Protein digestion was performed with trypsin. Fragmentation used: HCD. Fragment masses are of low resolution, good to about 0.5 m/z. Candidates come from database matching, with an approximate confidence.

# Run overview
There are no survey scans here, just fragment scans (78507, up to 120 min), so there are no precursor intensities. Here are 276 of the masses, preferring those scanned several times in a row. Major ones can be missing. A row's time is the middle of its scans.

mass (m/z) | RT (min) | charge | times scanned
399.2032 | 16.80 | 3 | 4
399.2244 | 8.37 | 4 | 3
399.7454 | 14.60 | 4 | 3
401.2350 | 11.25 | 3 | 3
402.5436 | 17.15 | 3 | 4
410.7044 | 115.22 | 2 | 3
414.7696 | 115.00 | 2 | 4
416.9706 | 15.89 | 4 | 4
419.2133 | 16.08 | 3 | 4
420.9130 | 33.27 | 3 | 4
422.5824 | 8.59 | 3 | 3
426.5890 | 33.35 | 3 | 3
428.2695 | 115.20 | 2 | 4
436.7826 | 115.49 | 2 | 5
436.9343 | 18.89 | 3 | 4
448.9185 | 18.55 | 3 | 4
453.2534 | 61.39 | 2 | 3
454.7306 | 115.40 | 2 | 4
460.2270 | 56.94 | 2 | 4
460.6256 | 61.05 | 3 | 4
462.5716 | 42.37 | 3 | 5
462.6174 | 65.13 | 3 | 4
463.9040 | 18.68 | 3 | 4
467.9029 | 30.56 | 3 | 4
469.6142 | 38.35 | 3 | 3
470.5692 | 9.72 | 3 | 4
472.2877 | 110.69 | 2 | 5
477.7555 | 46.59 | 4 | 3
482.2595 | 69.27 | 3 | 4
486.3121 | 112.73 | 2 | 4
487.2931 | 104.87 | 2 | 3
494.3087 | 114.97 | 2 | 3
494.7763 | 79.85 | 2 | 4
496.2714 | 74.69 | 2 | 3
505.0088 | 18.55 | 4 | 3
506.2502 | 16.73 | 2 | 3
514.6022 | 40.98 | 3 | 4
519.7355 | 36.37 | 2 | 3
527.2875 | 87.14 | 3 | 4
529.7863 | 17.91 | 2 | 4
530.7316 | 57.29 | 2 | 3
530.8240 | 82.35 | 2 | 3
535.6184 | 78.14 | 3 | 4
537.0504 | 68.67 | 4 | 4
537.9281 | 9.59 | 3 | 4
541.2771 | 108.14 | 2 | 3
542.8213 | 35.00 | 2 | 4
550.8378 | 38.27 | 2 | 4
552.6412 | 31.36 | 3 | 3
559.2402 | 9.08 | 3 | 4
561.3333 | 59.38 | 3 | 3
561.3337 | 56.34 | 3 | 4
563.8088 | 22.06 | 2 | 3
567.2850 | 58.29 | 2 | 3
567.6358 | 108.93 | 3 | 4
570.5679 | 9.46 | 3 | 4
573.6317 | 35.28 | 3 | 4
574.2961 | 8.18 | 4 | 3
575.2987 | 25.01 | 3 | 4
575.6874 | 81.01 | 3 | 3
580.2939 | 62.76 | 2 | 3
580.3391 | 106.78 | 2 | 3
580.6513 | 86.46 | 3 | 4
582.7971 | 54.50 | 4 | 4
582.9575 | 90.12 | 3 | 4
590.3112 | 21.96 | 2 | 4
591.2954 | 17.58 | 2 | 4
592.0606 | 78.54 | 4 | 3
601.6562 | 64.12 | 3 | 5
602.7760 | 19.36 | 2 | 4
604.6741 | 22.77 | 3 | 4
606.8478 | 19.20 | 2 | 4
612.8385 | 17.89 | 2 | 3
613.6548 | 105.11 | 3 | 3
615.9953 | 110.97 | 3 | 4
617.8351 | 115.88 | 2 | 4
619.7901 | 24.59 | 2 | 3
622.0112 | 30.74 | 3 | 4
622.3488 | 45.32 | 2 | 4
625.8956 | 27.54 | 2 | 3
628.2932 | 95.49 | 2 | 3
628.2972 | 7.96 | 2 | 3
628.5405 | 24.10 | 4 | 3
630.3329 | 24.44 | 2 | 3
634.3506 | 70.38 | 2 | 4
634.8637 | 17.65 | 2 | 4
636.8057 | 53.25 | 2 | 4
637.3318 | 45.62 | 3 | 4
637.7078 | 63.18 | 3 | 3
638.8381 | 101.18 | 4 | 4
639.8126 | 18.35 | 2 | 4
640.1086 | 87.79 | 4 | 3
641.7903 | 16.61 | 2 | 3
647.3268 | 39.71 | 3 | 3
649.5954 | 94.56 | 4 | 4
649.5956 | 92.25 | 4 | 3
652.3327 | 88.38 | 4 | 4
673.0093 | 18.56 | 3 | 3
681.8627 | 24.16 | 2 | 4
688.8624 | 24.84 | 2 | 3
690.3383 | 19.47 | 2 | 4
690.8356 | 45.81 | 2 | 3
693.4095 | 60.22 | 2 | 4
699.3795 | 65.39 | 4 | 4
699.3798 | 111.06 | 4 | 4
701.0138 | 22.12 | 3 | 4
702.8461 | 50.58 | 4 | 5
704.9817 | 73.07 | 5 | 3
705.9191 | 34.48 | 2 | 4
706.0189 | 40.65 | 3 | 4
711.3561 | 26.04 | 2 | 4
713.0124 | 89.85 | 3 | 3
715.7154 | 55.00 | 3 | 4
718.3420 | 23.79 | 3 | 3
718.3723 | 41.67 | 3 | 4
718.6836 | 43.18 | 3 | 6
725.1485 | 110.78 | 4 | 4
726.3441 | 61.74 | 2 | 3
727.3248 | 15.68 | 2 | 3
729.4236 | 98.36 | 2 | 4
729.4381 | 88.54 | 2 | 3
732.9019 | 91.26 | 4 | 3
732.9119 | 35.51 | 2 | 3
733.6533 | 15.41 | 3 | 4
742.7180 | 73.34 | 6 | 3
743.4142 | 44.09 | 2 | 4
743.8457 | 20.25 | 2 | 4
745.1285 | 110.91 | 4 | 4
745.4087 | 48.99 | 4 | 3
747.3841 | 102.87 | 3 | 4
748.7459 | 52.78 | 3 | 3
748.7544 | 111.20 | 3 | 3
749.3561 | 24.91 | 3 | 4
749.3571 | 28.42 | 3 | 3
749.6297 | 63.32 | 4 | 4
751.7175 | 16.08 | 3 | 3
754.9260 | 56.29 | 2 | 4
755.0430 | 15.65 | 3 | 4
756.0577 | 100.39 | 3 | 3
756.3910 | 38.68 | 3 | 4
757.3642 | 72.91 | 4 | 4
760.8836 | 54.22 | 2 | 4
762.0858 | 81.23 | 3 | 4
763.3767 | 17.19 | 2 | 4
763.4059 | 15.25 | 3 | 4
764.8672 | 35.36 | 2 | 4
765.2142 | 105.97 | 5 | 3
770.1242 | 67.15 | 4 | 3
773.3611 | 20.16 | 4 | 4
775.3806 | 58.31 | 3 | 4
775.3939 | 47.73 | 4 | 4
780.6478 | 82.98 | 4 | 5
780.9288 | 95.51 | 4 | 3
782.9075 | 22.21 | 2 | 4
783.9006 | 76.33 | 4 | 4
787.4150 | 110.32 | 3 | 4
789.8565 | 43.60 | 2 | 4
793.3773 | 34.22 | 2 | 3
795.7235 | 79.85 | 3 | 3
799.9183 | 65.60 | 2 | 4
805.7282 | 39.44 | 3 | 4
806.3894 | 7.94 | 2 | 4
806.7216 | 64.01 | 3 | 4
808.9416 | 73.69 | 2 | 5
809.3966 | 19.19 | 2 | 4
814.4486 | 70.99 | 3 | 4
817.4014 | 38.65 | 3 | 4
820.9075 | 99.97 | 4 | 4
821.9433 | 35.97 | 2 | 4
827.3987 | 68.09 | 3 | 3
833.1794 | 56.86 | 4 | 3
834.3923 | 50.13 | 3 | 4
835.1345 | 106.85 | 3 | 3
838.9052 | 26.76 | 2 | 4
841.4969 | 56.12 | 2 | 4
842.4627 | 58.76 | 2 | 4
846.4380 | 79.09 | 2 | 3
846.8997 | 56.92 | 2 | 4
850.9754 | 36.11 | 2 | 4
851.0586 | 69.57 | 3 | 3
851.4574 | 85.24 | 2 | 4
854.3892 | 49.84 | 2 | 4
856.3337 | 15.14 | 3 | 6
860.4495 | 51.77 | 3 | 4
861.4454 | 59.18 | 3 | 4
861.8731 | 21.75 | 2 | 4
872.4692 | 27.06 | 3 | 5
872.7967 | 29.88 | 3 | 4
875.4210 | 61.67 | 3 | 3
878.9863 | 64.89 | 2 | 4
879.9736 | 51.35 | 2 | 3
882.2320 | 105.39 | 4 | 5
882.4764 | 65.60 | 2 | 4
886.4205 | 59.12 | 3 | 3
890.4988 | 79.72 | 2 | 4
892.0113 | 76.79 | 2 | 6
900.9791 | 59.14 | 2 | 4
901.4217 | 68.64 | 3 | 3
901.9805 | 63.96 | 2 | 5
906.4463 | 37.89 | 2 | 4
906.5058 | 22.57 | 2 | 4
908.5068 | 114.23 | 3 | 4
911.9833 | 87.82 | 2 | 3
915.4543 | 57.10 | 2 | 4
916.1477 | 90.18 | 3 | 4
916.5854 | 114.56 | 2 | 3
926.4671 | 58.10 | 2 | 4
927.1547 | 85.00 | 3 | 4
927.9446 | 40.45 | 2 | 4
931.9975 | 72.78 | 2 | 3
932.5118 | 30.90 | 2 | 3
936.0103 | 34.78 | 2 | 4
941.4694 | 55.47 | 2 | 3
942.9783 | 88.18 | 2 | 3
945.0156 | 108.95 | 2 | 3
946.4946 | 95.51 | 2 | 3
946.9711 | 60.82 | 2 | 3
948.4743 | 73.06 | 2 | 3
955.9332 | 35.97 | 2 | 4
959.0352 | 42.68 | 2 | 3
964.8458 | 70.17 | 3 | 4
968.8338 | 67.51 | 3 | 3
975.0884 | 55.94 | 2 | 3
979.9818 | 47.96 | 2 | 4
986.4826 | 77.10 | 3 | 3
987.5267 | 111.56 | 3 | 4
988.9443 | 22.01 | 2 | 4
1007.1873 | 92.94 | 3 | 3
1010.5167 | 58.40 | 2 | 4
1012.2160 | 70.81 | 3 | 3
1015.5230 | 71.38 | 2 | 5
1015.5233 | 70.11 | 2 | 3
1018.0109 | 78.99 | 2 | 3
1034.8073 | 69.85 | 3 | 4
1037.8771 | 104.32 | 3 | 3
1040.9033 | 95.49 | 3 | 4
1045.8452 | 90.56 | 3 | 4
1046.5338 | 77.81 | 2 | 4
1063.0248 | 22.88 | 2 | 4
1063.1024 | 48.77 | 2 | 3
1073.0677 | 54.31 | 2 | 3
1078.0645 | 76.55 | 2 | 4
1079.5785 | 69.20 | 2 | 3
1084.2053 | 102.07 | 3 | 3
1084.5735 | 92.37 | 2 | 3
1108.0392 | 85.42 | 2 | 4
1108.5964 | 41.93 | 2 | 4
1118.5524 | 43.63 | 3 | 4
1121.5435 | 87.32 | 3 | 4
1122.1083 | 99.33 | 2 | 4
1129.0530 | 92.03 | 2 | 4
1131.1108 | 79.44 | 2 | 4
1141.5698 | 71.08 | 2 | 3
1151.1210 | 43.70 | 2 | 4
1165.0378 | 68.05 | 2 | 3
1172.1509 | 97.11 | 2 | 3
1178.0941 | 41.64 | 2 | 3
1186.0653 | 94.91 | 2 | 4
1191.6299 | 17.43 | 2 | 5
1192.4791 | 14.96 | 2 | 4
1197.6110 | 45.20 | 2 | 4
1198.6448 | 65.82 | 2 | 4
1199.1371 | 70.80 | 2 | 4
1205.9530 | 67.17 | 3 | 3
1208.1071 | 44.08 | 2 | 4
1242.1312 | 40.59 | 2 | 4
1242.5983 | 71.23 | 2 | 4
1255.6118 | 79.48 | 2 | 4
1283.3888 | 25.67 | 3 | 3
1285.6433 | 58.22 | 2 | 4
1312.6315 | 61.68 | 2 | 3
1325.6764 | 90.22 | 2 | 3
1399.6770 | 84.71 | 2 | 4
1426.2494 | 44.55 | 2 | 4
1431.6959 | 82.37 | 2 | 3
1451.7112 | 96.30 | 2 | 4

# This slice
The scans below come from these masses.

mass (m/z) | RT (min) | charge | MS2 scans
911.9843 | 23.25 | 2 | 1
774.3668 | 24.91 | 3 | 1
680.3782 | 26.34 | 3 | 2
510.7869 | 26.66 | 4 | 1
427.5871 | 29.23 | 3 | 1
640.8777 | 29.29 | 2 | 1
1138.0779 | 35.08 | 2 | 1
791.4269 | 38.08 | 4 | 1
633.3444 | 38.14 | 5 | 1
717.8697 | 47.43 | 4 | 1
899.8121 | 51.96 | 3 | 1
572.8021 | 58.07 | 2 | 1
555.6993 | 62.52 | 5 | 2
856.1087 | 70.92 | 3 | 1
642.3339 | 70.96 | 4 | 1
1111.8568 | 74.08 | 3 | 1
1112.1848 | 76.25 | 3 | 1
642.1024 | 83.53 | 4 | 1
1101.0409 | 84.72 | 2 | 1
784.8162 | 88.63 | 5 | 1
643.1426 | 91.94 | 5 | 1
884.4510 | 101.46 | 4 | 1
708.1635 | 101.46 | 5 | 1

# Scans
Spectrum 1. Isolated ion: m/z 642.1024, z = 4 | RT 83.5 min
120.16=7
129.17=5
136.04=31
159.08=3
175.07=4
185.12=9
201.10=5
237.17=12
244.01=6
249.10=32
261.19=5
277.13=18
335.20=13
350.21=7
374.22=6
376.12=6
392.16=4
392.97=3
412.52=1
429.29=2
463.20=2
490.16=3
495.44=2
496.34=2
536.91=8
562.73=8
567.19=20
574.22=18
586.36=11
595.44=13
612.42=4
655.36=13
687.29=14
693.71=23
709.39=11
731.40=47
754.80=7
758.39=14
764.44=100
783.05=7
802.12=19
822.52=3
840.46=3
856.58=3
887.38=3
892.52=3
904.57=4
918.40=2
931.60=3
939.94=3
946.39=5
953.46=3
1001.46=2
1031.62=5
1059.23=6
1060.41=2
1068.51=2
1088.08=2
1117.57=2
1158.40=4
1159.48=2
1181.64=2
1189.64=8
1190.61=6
What each peak is: 261.19 [y2] | 374.22 [y3] | 574.22 [y5] | 687.29 [y6] | 758.39 [y7] | 887.38 [y8] | 1001.46 [y9] | 237.17 [b2] | 350.21 [b3] | 463.20 [b4] | 495.44 [b8^2] | 1189.64 [b10] | 595.44 [b10^2] | 709.39 [b12^2] | 783.05 [b13^2] | 904.57 [b15^2] | 939.94 [b16^2] | 731.40 [b19^3] | 586.36 [b10-H2O^2] | 120.16 [immonium F] | 1190.61 [b10 iso1]
Shortlist: {"VHIINLEK[Acetyl]TVPMFNEALAELNK": "likely, 65%"}

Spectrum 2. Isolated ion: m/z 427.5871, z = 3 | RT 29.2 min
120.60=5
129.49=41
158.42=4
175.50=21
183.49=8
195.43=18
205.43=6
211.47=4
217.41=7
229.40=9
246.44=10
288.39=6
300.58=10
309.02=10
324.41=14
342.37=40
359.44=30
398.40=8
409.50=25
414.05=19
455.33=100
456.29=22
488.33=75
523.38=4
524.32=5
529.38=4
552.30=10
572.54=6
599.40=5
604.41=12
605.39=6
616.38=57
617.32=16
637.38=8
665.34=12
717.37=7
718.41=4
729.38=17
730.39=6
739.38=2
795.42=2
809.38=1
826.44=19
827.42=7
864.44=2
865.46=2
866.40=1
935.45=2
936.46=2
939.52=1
What each peak is: 246.44 [y2] | 359.44 [y3] | 488.33 [y4] | 616.38 [y5] | 309.02 [y5^2] | 729.38 [y6] | 826.44 [y7] | 414.05 [y7^2] | 939.52 [y8] | 572.54 [y10^2] | 342.37 [b3] | 455.33 [b4] | 552.30 [b5] | 665.34 [b6] | 599.40 [y5-NH3] | 324.41 [b6-H2O^2] | 456.29 [b4 iso1] | 617.32 [y5 iso1] | 730.39 [y6 iso1] | 827.42 [y7 iso1]
Shortlist: {"HGFLPLKEIAR": "near certain, 99%"}

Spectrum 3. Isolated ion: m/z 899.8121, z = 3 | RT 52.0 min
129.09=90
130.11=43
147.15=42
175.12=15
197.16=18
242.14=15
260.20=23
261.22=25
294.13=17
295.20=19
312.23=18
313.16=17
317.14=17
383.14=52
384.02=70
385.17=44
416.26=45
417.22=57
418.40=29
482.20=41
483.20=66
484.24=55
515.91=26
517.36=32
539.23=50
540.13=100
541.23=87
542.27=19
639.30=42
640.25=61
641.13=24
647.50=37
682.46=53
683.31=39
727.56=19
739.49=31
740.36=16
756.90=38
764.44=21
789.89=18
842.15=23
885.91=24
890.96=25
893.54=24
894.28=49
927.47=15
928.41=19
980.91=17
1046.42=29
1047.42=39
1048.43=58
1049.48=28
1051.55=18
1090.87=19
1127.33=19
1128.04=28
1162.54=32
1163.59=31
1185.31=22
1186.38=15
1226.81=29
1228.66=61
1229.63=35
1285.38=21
What each peak is: 147.15 [y1] | 317.14 [y3] | 517.36 [y5] | 927.47 [y9] | 764.44 [y14^2] | 1128.04 [y21^2] | 1185.31 [y22^2] | 1228.66 [y23^2] | 1285.38 [y24^2] | 242.14 [b2] | 885.91 [b16^2] | 756.90 [b21^3] | 1226.81 [b23^2] | 129.09 [y1-H2O] | 312.23 [b3-NH3]
Shortlist: {"KISN[Deamidated]GEGVERVFQTHSPVVDSIAVK": "likely, 75%", "KISNGEGVERVFQ[Deamidated]THSPVVDSIAVK": "long shot, 10%"}
Too few site-determining ions to place the modification firmly.

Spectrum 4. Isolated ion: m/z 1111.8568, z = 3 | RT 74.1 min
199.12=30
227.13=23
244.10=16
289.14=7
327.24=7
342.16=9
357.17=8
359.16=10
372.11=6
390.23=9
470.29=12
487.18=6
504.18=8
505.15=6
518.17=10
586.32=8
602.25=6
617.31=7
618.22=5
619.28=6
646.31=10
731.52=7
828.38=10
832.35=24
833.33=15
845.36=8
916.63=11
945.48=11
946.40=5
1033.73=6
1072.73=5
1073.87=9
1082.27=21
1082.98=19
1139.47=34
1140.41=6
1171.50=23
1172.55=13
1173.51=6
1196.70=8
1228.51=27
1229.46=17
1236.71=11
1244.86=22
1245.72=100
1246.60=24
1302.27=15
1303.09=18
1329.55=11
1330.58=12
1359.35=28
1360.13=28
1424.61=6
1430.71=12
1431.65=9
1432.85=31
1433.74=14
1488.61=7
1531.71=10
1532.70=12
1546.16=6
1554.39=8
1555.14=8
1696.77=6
What each peak is: 289.14 [y3] | 390.23 [y4] | 518.17 [y5] | 646.31 [y6] | 832.35 [y7] | 945.48 [y8] | 1228.51 [y11] | 1329.55 [y12] | 1430.71 [y13] | 1531.71 [y14] | 916.63 [y16^2] | 1033.73 [y18^2] | 1139.47 [y20^2] | 1196.70 [y21^2] | 1244.86 [y22^2] | 1302.27 [y23^2] | 1359.35 [y24^2] | 1432.85 [y25^2] | 1554.39 [y27^2] | 227.13 [b2] | 342.16 [b3] | 470.29 [b4] | 617.31 [b5] | 731.52 [b6] | 845.36 [b7] | 372.11 [y4-H2O] | 828.38 [b7-NH3] | 199.12 [a2] | 586.32 [y10^2 or b10^2] | 1082.27 [y19^2 or b19^2] | 1171.50 [y10 or b10] | 833.33 [y7 iso1] | 946.40 [y8 iso1] | 1229.46 [y11 iso1] | 1330.58 [y12 iso1] | 1532.70 [y14 iso1]
Shortlist: {"LLDQFNNPDNPYAHYTTTGPEIWQQTGGR": "near certain, 99%"}

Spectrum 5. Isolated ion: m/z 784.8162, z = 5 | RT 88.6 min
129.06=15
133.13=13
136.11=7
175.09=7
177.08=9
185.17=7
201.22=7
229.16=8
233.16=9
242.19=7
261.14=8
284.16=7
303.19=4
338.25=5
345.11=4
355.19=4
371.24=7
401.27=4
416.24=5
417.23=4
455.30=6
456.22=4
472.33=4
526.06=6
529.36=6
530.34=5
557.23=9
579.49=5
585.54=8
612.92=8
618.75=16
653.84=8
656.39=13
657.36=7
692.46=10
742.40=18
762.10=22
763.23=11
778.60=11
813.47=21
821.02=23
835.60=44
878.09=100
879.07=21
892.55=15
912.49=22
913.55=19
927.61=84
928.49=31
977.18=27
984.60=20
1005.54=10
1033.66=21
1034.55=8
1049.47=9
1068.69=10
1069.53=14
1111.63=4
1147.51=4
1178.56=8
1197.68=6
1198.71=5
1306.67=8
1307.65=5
What each peak is: 303.19 [y2] | 416.24 [y3] | 529.36 [y4] | 692.46 [y5] | 1049.47 [y9] | 1178.56 [y10] | 1306.67 [y11] | 653.84 [y11^2] | 762.10 [y13^2] | 835.60 [y14^2] | 977.18 [y17^2] | 455.30 [b4] | 1069.53 [b10] | 821.02 [b16^2] | 878.09 [b17^2] | 927.61 [b18^2] | 618.75 [b18^3] | 129.06 [y1-H2O] | 1033.66 [b20^2 or y18^2] | 136.11 [immonium Y] | 1307.65 [y11 iso1]
Shortlist: {"AVFHVQSSGRNEVTGANVLVAIFSEQESQAAYLLRK picked at isotope +1": "likely, 70%", "AVFHVQ[Deamidated]SSGRNEVTGANVLVAIFSEQESQAAYLLRK": "long shot, 10%", "AVFHVQSSGRNEVTGAN[Deamidated]VLVAIFSEQESQAAYLLRK": "long shot, 10%", "AVFHVQSSGRN[Deamidated]EVTGANVLVAIFSEQESQAAYLLRK": "long shot, 5%"}
The 1 Da shift has two readings: isotope or deamidation.

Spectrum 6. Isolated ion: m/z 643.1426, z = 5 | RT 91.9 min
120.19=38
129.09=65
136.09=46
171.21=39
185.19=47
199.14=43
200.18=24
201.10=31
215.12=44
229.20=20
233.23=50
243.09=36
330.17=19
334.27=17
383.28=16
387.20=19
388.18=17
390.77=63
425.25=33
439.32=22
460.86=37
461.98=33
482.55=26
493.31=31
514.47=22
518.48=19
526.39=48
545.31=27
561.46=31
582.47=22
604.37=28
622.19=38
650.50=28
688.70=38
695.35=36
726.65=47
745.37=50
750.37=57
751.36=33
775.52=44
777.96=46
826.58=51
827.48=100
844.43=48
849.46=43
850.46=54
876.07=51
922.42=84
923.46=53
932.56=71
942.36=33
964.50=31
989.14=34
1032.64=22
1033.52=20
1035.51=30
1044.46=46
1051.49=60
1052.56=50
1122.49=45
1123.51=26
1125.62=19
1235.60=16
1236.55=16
What each peak is: 493.31 [y4] | 750.37 [y6] | 849.46 [y7] | 964.50 [y8] | 1051.49 [y9] | 526.39 [y9^2] | 1122.49 [y10] | 1235.60 [y11] | 850.46 [y15^2] | 650.50 [y17^3] | 1032.64 [y18^2] | 688.70 [y18^3] | 726.65 [y19^3] | 695.35 [b5] | 922.42 [b7] | 1035.51 [b8] | 518.48 [b8^2] | 932.56 [b15^2] | 622.19 [b15^3] | 989.14 [b16^2] | 129.09 [y1-H2O] | 604.37 [y5-NH3] | 243.09 [b2-H2O] | 120.19 [immonium F] | 136.09 [immonium Y] | 751.36 [y6 iso1] | 923.46 [b7 iso1] | 1052.56 [y9 iso1] | 1123.51 [y10 iso1] | 1236.55 [y11 iso1]
Shortlist: {"IFDRYLNLLDYSHNVLLASDVEQFAKK": "near certain, 98%"}

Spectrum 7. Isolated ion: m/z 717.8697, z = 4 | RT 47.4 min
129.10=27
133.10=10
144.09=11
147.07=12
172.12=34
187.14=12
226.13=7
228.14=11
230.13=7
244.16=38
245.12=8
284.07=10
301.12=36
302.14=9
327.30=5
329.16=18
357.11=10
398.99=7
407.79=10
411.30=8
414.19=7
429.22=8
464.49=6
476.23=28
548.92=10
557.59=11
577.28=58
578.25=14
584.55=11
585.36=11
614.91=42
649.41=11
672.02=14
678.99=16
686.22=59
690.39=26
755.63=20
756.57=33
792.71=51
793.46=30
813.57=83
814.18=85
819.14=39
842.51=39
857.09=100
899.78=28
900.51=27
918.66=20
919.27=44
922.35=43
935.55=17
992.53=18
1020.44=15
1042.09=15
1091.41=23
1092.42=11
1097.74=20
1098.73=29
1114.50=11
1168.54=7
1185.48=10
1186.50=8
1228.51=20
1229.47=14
What each peak is: 329.16 [y3] | 476.23 [y4] | 577.28 [y5] | 690.39 [y6] | 1020.44 [y9] | 1091.41 [y10] | 1228.51 [y11] | 614.91 [y11^2] | 678.99 [y12^2] | 792.71 [y14^2] | 842.51 [y15^2] | 935.55 [y17^2] | 992.53 [y18^2] | 819.14 [y22^3] | 857.09 [y23^3] | 899.78 [y24^3] | 172.12 [b2] | 301.12 [b3] | 414.19 [b4] | 1114.50 [b10] | 1185.48 [b11] | 756.57 [b14^2] | 284.07 [b3-NH3] | 327.30 [b6-H2O^2] | 144.09 [a2] | 578.25 [y5 iso1] | 1092.42 [y10 iso1] | 1186.50 [b11 iso1] | 1229.47 [y11 iso1]
Shortlist: {"NGELTRTLNDAVEVKHADNTLTFGPR": "near certain, 99%"}

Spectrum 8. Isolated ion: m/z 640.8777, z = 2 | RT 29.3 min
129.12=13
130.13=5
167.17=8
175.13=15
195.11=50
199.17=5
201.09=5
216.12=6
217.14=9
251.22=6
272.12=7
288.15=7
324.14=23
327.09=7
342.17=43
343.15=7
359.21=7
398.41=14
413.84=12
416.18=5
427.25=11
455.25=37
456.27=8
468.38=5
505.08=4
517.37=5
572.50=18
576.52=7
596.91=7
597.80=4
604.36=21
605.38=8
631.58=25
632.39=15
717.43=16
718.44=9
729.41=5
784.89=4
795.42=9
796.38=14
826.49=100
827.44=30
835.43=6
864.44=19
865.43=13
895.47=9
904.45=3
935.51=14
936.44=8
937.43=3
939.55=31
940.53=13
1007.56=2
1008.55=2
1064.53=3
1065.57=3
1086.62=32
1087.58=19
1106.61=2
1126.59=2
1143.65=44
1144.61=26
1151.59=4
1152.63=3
Same neutral mass as scan 2, in a different charge state and at about the same time. The peaks in common include scan 2's b3, b4, y3, y6, y7, y7^2, y8 and y10^2.
What each peak is: 175.13 [y1] | 359.21 [y3] | 729.41 [y6] | 826.49 [y7] | 413.84 [y7^2] | 939.55 [y8] | 1086.62 [y9] | 1143.65 [y10] | 572.50 [y10^2] | 195.11 [b2] | 342.17 [b3] | 455.25 [b4] | 1106.61 [b10] | 1126.59 [y10-NH3] | 324.14 [b3-H2O] | 904.45 [b8-H2O] | 167.17 [a2] | 427.25 [a4] | 1007.56 [a9] | 456.27 [b4 iso1] | 827.44 [y7 iso1] | 940.53 [y8 iso1] | 1087.58 [y9 iso1] | 1144.61 [y10 iso1]
Shortlist: {"HGFLPLKEIAR": "near certain, 99%"}

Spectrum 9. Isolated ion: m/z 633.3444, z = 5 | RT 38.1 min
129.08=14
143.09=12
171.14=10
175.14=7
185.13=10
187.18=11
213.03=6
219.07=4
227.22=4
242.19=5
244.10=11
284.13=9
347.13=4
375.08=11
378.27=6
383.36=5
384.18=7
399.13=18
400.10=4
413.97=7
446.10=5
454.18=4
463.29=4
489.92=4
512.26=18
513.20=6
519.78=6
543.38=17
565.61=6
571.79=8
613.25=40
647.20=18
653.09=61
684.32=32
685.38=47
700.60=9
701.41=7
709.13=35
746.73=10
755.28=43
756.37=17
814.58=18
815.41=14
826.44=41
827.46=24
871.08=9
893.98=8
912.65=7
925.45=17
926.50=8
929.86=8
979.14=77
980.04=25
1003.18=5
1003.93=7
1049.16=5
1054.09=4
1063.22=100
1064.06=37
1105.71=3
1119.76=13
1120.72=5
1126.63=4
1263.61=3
What each peak is: 175.14 [y1] | 399.13 [y3] | 512.26 [y4] | 613.25 [y5] | 684.32 [y6] | 755.28 [y7] | 378.27 [y7^2] | 826.44 [y8] | 925.45 [y9] | 463.29 [y9^2] | 519.78 [y10^2] | 171.14 [b2] | 1126.63 [b9] | 1263.61 [b10] | 814.58 [b13^2] | 871.08 [b14^2] | 979.14 [b16^2] | 653.09 [b16^3] | 685.38 [b17^3] | 1063.22 [b18^2] | 709.13 [b18^3] | 1119.76 [b19^2] | 746.73 [b19^3] | 1054.09 [b18-H2O^2] | 143.09 [a2] | 400.10 [y3 iso1] | 513.20 [y4 iso1] | 756.37 [y7 iso1] | 827.46 [y8 iso1] | 926.50 [y9 iso1]
Shortlist: {"GLKERYELHHHVQITDPAIVAAATLSHR": "near certain, 99%"}

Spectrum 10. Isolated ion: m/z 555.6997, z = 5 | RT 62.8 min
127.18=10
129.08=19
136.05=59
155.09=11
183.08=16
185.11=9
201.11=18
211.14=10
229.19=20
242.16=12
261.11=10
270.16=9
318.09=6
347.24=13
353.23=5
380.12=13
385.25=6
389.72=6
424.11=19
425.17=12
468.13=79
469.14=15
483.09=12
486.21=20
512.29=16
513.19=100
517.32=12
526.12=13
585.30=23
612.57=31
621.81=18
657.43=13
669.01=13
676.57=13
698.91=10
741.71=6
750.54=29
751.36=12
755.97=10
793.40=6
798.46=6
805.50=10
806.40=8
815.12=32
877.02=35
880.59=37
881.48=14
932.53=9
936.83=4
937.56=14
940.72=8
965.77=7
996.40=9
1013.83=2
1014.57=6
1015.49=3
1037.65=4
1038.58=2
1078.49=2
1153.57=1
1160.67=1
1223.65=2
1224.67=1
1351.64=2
What each peak is: 347.24 [y3] | 517.32 [y5] | 1037.65 [y9] | 1223.65 [y11] | 612.57 [y11^2] | 669.01 [y12^2] | 750.54 [y13^2] | 815.12 [y14^2] | 880.59 [y15^2] | 936.83 [y16^2] | 657.43 [y17^3] | 1013.83 [y18^2] | 676.57 [y18^3] | 385.25 [b3] | 486.21 [b4] | 585.30 [b5] | 805.50 [b7] | 877.02 [b23^3] | 242.16 [y2-H2O] | 468.13 [b4-H2O] | 229.19 [a2] | 129.08 [y1-H2O or b2^2] | 136.05 [immonium Y] | 469.14 [b4-H2O iso1] | 1038.58 [y9 iso1] | 1224.67 [y11 iso1]
Shortlist: {"KQQTVYGPLMEYIADNRIHAVSIK": "near certain, 99%"}

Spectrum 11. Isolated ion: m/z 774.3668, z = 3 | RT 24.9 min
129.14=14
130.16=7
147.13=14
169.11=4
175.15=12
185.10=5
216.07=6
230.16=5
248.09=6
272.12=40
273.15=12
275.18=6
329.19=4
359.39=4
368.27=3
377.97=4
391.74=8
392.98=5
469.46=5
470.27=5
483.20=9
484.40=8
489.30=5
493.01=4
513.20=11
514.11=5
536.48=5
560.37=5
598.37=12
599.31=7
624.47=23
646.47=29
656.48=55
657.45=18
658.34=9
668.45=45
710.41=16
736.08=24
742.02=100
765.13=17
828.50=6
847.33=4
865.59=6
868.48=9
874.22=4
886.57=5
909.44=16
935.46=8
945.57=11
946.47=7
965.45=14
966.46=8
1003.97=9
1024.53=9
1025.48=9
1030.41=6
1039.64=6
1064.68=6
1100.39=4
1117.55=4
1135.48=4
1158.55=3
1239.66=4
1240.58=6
What each peak is: nothing assigned
Shortlist: not identified

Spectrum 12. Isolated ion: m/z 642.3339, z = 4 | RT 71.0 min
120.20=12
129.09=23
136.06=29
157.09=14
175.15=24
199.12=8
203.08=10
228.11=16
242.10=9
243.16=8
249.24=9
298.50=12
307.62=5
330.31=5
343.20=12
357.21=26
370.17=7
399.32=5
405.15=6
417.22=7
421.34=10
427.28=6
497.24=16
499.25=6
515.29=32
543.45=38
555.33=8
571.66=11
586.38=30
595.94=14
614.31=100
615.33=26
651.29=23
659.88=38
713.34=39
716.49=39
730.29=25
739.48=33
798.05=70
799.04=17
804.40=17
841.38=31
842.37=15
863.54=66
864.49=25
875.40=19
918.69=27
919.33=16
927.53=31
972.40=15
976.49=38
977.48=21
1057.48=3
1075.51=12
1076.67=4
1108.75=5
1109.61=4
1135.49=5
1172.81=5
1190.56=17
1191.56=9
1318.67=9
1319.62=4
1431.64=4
What each peak is: 343.20 [y3] | 499.25 [y4] | 586.38 [y5] | 804.40 [y7] | 875.40 [y8] | 976.49 [y9] | 1075.51 [y10] | 1190.56 [y11] | 595.94 [y11^2] | 1318.67 [y12] | 659.88 [y12^2] | 1431.64 [y13] | 716.49 [y13^2] | 798.05 [y14^2] | 863.54 [y15^2] | 927.53 [y16^2] | 515.29 [b5] | 614.31 [b6] | 307.62 [b6^2] | 713.34 [b7] | 357.21 [b7^2] | 841.38 [b8] | 421.34 [b8^2] | 972.40 [b9] | 1135.49 [b10] | 228.11 [y2-H2O] | 1057.48 [y10-H2O] | 497.24 [b5-H2O] | 129.09 [a1 or y1-H2O] | 136.06 [immonium Y] | 615.33 [b6 iso1] | 842.37 [b8 iso1] | 977.48 [y9 iso1] | 1076.67 [y10 iso1] | 1191.56 [y11 iso1] | 1319.62 [y12 iso1]
Shortlist: {"REGATVVQMYLQDVTASMSRPVK": "near certain, 99%"}

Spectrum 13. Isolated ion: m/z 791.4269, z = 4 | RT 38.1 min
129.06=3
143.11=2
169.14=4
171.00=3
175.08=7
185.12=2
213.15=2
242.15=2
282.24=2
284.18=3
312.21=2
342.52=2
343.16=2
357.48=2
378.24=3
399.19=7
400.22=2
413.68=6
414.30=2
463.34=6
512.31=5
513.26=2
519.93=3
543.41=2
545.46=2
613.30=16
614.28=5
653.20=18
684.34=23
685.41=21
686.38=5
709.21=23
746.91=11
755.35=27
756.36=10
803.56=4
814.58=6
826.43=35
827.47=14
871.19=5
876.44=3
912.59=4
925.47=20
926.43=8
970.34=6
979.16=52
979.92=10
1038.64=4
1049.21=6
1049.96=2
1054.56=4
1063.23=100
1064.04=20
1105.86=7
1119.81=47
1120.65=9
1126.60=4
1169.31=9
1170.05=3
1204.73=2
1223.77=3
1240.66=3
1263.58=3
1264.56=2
Same neutral mass as scan 9, in a different charge state and at about the same time. The peaks in common include that scan's y5, y6, y7, y7^2, y8, y9, y9^2 and y10^2.
What each peak is: 175.08 [y1] | 312.21 [y2] | 399.19 [y3] | 512.31 [y4] | 613.30 [y5] | 684.34 [y6] | 755.35 [y7] | 378.24 [y7^2] | 826.43 [y8] | 413.68 [y8^2] | 925.47 [y9] | 463.34 [y9^2] | 1038.64 [y10] | 519.93 [y10^2] | 171.00 [b2] | 876.44 [b7] | 1126.60 [b9] | 1263.58 [b10] | 814.58 [b13^2] | 871.19 [b14^2] | 979.16 [b16^2] | 653.20 [b16^3] | 1063.23 [b18^2] | 709.21 [b18^3] | 1119.81 [b19^2] | 746.91 [b19^3] | 1169.31 [b20^2] | 1204.73 [b21^2] | 1240.66 [b22^2] | 143.11 [a2] | 400.22 [y3 iso1] | 513.26 [y4 iso1] | 614.28 [y5 iso1] | 756.36 [y7 iso1] | 827.47 [y8 iso1] | 926.43 [y9 iso1] | 1264.56 [b10 iso1]
Shortlist: {"GLKERYELHHHVQITDPAIVAAATLSHR": "near certain, 99%"}

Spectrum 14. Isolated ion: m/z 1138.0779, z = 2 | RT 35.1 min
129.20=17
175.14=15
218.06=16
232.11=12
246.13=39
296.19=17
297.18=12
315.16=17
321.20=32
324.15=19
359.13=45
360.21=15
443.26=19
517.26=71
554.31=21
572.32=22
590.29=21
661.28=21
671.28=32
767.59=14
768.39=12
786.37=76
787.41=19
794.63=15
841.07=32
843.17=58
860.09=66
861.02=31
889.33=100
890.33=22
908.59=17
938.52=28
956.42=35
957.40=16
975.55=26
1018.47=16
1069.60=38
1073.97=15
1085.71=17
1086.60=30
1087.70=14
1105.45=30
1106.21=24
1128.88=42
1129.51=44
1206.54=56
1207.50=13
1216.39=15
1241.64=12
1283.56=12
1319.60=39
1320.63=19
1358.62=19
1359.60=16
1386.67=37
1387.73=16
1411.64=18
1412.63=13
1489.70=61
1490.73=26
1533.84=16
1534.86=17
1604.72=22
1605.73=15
What each peak is: nothing assigned
Shortlist: no peptide assigned

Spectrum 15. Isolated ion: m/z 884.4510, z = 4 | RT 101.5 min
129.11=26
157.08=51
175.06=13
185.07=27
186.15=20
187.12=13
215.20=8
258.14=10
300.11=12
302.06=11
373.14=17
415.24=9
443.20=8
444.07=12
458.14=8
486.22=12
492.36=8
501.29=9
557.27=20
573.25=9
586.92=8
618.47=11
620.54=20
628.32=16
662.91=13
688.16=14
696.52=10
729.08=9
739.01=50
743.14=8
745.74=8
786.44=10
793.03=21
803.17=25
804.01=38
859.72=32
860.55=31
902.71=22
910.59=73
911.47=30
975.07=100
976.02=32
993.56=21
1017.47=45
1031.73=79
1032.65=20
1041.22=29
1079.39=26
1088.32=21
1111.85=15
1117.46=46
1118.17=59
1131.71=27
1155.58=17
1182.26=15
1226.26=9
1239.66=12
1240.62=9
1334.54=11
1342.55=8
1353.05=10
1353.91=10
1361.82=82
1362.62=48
What each peak is: 175.06 [y1] | 492.36 [y4] | 443.20 [y7^2] | 618.47 [y10^2] | 739.01 [y13^2] | 975.07 [y17^2] | 1031.73 [y18^2] | 688.16 [y18^3] | 1088.32 [y19^2] | 1131.71 [y20^2] | 1182.26 [y21^2] | 1239.66 [y22^2] | 1361.82 [y24^2] | 1017.47 [y28^3] | 1041.22 [y29^3] | 185.07 [b2] | 300.11 [b3] | 415.24 [b4] | 486.22 [b5] | 557.27 [b6] | 628.32 [b7] | 586.92 [b12^2] | 1342.55 [b14-H2O] | 458.14 [a5] | 157.08 [a2 or y1-H2O] | 910.59 [y16^2 or b10] | 1079.39 [y30^3 or y19-H2O^2] | 1155.58 [b12-NH3 or y32^3]
Shortlist: {"AIDDAAAGKPFDTSLLETLEGLAHRGYTEGFLR": "near certain, 99%"}

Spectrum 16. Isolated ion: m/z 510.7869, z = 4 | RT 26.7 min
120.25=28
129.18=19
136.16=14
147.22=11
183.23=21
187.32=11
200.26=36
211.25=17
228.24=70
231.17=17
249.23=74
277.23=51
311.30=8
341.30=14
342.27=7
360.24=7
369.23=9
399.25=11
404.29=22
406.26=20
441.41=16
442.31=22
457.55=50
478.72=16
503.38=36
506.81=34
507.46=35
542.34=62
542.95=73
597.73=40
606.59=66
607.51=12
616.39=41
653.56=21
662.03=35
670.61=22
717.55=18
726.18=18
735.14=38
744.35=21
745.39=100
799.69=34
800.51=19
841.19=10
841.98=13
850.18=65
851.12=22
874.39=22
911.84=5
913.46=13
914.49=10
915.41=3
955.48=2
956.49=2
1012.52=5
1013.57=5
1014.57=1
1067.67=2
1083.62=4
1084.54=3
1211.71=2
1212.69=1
What each peak is: 147.22 [y1] | 913.46 [y8] | 457.55 [y8^2] | 1012.52 [y9] | 506.81 [y9^2] | 1083.62 [y10] | 542.34 [y10^2] | 1211.71 [y11] | 606.59 [y11^2] | 670.61 [y12^2] | 735.14 [y13^2] | 799.69 [y14^2] | 850.18 [y15^2] | 228.24 [b2] | 341.30 [b3] | 442.31 [b4] | 956.49 [b8] | 478.72 [b8^2] | 129.18 [y1-H2O] | 231.17 [y2-NH3] | 841.19 [y15-H2O^2] | 211.25 [b2-NH3] | 200.26 [a2] | 914.49 [y8 iso1] | 1084.54 [y10 iso1] | 1212.69 [y11 iso1]
Shortlist: {"LNITEEQQAVLNRKGPTK picked at isotope +1": "near certain, 99%"}

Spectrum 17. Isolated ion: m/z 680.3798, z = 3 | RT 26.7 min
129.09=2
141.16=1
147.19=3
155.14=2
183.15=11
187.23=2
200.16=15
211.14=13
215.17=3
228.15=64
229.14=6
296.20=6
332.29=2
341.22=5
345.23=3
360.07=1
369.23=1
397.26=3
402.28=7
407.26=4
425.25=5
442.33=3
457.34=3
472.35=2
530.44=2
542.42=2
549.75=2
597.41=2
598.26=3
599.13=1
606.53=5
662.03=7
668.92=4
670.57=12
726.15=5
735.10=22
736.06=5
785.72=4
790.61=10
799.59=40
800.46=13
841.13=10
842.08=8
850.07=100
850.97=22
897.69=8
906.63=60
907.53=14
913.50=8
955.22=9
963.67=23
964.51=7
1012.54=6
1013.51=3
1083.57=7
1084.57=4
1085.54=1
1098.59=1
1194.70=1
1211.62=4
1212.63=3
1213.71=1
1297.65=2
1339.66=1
What each peak is: 147.19 [y1] | 345.23 [y3] | 402.28 [y4] | 530.44 [y5] | 913.50 [y8] | 457.34 [y8^2] | 1012.54 [y9] | 1083.57 [y10] | 542.42 [y10^2] | 1211.62 [y11] | 606.53 [y11^2] | 1339.66 [y12] | 670.57 [y12^2] | 735.10 [y13^2] | 799.59 [y14^2] | 850.07 [y15^2] | 906.63 [y16^2] | 963.67 [y17^2] | 228.15 [b2] | 341.22 [b3] | 442.33 [b4] | 129.09 [y1-H2O] | 790.61 [y14-H2O^2] | 841.13 [y15-H2O^2] | 897.69 [y16-H2O^2] | 211.14 [b2-NH3] | 425.25 [b4-NH3] | 200.16 [a2] | 1013.51 [y9 iso1] | 1084.57 [y10 iso1] | 1212.63 [y11 iso1]
Shortlist: {"LNITEEQQAVLNRKGPTK": "near certain, 99%"}

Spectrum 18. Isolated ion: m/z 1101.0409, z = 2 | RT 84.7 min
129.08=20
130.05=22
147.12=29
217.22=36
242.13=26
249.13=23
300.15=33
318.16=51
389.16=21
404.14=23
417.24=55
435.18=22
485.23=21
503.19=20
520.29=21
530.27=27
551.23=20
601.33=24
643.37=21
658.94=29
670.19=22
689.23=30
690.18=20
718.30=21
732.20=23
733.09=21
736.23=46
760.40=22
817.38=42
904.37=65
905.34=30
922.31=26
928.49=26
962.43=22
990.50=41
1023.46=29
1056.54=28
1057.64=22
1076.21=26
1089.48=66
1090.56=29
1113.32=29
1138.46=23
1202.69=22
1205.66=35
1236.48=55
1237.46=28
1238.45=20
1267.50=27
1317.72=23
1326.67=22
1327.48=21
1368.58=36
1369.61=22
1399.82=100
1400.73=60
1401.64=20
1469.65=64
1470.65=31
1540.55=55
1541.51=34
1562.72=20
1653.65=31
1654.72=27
What each peak is: 147.12 [y1] | 551.23 [y4] | 736.23 [y6] | 922.31 [y7] | 1023.46 [y8] | 1138.46 [y9] | 1267.50 [y10] | 1368.58 [y11] | 1469.65 [y12] | 1540.55 [y13] | 1653.65 [y14] | 249.13 [b2] | 435.18 [b4] | 732.20 [b7] | 129.08 [y1-H2O] | 130.05 [y1-NH3] | 718.30 [y6-H2O] | 318.16 [b3-H2O] | 417.24 [b4-H2O] | 530.27 [b5-H2O] | 643.37 [b6-H2O] | 520.29 [a5] | 1369.61 [y11 iso1] | 1470.65 [y12 iso1] | 1541.51 [y13 iso1] | 1654.72 [y14 iso1]
Shortlist: {"FTSVILATTEDTWGQQFEK": "near certain, 99%"}

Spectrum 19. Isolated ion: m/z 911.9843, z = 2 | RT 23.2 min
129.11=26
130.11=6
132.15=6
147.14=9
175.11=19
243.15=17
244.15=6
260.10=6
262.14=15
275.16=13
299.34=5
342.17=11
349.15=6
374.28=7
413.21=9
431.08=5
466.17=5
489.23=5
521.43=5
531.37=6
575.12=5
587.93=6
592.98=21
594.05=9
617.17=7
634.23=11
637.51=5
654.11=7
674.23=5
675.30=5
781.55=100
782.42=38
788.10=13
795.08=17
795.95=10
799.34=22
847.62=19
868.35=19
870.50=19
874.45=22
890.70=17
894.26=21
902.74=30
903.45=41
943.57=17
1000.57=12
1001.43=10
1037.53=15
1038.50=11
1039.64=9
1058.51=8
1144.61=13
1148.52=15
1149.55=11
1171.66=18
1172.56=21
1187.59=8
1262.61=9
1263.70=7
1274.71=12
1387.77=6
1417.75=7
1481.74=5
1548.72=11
What each peak is: 147.14 [y1] | 275.16 [y2] | 489.23 [y4] | 943.57 [y8] | 1058.51 [y9] | 1187.59 [y10] | 1274.71 [y11] | 1387.77 [y12] | 781.55 [y14^2] | 262.14 [b2] | 349.15 [b3] | 1548.72 [b14] | 129.11 [y1-H2O] | 531.37 [b5-H2O] | 1417.75 [b13-H2O] | 902.74 [precursor-H2O^2]
Shortlist: {"FNSSLSEDGQRLTLKK": "near certain, 99%"}

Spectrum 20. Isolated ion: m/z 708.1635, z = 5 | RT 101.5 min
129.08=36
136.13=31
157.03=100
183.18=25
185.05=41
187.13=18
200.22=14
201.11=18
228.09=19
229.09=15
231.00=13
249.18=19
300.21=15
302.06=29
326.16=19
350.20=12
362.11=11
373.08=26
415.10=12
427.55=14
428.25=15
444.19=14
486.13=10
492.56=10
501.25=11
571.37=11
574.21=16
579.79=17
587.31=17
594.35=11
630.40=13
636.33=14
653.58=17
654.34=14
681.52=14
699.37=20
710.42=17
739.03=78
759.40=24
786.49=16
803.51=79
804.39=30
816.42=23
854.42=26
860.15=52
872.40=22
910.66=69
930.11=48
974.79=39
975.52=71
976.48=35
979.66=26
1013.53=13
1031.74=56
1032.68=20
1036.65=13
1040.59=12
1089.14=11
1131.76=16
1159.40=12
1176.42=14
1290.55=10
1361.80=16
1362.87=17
What each peak is: 710.42 [y12^2] | 739.03 [y13^2] | 803.51 [y14^2] | 860.15 [y15^2] | 910.66 [y16^2] | 974.79 [y17^2] | 1031.74 [y18^2] | 1131.76 [y20^2] | 1361.80 [y24^2] | 185.05 [b2] | 300.21 [b3] | 415.10 [b4] | 486.13 [b5] | 1040.59 [b11-NH3] | 157.03 [a2 or y1-H2O] | 136.13 [immonium Y]
Shortlist: {"AIDDAAAGKPFDTSLLETLEGLAHRGYTEGFLR picked at isotope +2": "near certain, 99%"}

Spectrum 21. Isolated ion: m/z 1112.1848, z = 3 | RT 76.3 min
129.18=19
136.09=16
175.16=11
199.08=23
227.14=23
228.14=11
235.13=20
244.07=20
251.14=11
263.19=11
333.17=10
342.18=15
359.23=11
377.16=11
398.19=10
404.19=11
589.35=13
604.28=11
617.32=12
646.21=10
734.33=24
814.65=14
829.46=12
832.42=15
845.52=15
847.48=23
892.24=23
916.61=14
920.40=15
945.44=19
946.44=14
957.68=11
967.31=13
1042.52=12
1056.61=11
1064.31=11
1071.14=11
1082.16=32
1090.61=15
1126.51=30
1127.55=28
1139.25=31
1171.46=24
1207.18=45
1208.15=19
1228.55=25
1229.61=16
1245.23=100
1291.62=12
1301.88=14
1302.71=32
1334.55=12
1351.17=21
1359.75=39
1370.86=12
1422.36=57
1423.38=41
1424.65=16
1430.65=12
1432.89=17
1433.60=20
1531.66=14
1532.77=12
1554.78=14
What each peak is: 175.16 [y1] | 646.21 [y6] | 832.42 [y7] | 945.44 [y8] | 1171.46 [y10] | 1228.55 [y11] | 1430.65 [y13] | 1531.66 [y14] | 916.61 [y16^2] | 1082.16 [y19^2] | 1139.25 [y20^2] | 1245.23 [y22^2] | 1302.71 [y23^2] | 1359.75 [y24^2] | 1433.60 [y25^2] | 1554.78 [y27^2] | 227.14 [b2] | 342.18 [b3] | 617.32 [b5] | 199.08 [a2] | 136.09 [immonium Y] | 946.44 [y8 iso1] | 1229.61 [y11 iso1] | 1532.77 [y14 iso1]
Shortlist: {"LLDQFNN[Deamidated]PDNPYAHYTTTGPEIWQQTGGR": "toss-up, 40%", "LLDQFN[Deamidated]NPDNPYAHYTTTGPEIWQQTGGR": "long shot, 25%", "LLDQFNNPDN[Deamidated]PYAHYTTTGPEIWQQTGGR": "long shot, 25%"}
Too few site-determining ions to place the modification firmly.

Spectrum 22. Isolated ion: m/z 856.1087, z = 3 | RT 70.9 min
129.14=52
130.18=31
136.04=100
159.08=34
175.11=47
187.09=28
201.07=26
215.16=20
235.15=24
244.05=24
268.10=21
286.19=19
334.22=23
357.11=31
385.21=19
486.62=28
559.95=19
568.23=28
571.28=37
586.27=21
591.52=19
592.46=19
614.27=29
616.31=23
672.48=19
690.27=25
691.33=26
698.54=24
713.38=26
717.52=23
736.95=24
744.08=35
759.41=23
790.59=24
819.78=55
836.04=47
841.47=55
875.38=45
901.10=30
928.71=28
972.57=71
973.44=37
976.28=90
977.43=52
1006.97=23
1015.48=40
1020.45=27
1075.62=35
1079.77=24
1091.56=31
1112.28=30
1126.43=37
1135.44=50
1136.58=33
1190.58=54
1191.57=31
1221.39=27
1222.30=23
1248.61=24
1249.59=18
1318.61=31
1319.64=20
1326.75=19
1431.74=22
Same neutral mass as scan 12, at another charge and at about the same time. Recurring here: that scan's b10, y5, y8, y9, y10, y11, y12 and y13.
What each peak is: 586.27 [y5] | 717.52 [y6] | 875.38 [y8] | 976.28 [y9] | 1075.62 [y10] | 1190.58 [y11] | 1318.61 [y12] | 1431.74 [y13] | 286.19 [b2] | 614.27 [b6] | 713.38 [b7] | 357.11 [b7^2] | 841.47 [b8] | 972.57 [b9] | 486.62 [b9^2] | 1135.44 [b10] | 1248.61 [b11] | 268.10 [b2-H2O] | 129.14 [a1 or y1-H2O] | 568.23 [b10^2 or y5-H2O] | 616.31 [b11-NH3^2 or b11-H2O^2] | 1112.28 [b20^2 or y20^2] | 136.04 [immonium Y] | 973.44 [b9 iso1] | 977.43 [y9 iso1] | 1136.58 [b10 iso1] | 1191.57 [y11 iso1] | 1249.59 [b11 iso1] | 1319.64 [y12 iso1]
Shortlist: {"REGATVVQMYLQDVTASMSRPVK": "near certain, 99%"}

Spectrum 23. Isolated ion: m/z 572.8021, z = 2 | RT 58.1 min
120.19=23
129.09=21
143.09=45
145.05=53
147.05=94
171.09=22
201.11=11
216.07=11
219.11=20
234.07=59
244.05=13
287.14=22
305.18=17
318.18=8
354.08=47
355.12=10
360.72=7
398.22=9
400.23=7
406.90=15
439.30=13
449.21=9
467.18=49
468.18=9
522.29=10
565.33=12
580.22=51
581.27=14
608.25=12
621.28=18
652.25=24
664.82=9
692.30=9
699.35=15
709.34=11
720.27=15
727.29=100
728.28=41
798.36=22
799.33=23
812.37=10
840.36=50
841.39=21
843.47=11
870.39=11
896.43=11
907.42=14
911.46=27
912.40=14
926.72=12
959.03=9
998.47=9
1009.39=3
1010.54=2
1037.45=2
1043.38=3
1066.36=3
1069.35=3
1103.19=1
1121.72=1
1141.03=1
What each peak is: 147.05 [y2] | 234.07 [y3] | 305.18 [y4] | 565.33 [y6] | 1043.38 [y10] | 522.29 [y10^2] | 354.08 [b3] | 467.18 [b4] | 580.22 [b5] | 727.29 [b6] | 840.36 [b7] | 911.46 [b8] | 998.47 [b9] | 129.09 [y2-H2O] | 216.07 [y3-H2O] | 287.14 [y4-H2O] | 400.23 [y5-H2O] | 449.21 [b4-H2O] | 709.34 [b6-H2O] | 1037.45 [b10-H2O] | 699.35 [a6] | 355.12 [b3 iso1] | 468.18 [b4 iso1] | 581.27 [b5 iso1] | 728.28 [b6 iso1] | 841.39 [b7 iso1] | 912.40 [b8 iso1]
Shortlist: {"TDHILFIASGA": "near certain, 99%"}

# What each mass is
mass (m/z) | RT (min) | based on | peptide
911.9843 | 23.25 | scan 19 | FNSSLSEDGQRLTLKK
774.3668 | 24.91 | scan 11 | no label
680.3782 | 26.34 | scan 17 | LNITEEQQAVLNRKGPTK
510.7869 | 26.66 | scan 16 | LNITEEQQAVLNRKGPTK picked at isotope +1
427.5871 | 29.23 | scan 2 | HGFLPLKEIAR
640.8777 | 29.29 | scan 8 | HGFLPLKEIAR
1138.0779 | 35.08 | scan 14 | no label
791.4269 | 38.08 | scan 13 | GLKERYELHHHVQITDPAIVAAATLSHR
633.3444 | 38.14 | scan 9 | GLKERYELHHHVQITDPAIVAAATLSHR
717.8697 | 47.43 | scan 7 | NGELTRTLNDAVEVKHADNTLTFGPR
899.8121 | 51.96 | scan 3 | KISN[Deamidated]GEGVERVFQTHSPVVDSIAVK (site uncertain)
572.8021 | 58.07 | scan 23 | TDHILFIASGA
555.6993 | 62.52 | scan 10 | KQQTVYGPLMEYIADNRIHAVSIK
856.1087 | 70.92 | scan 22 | REGATVVQMYLQDVTASMSRPVK
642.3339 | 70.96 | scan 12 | REGATVVQMYLQDVTASMSRPVK
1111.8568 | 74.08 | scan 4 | LLDQFNNPDNPYAHYTTTGPEIWQQTGGR
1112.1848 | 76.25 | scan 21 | LLDQFNN[Deamidated]PDNPYAHYTTTGPEIWQQTGGR (site uncertain)
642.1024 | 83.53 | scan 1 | VHIINLEK[Acetyl]TVPMFNEALAELNK (uncertain)
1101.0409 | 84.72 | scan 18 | FTSVILATTEDTWGQQFEK
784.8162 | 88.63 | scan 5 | AVFHVQSSGRNEVTGANVLVAIFSEQESQAAYLLRK picked at isotope +1 (uncertain)
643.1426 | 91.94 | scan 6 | IFDRYLNLLDYSHNVLLASDVEQFAKK
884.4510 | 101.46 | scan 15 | AIDDAAAGKPFDTSLLETLEGLAHRGYTEGFLR
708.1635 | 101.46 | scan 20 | AIDDAAAGKPFDTSLLETLEGLAHRGYTEGFLR picked at isotope +2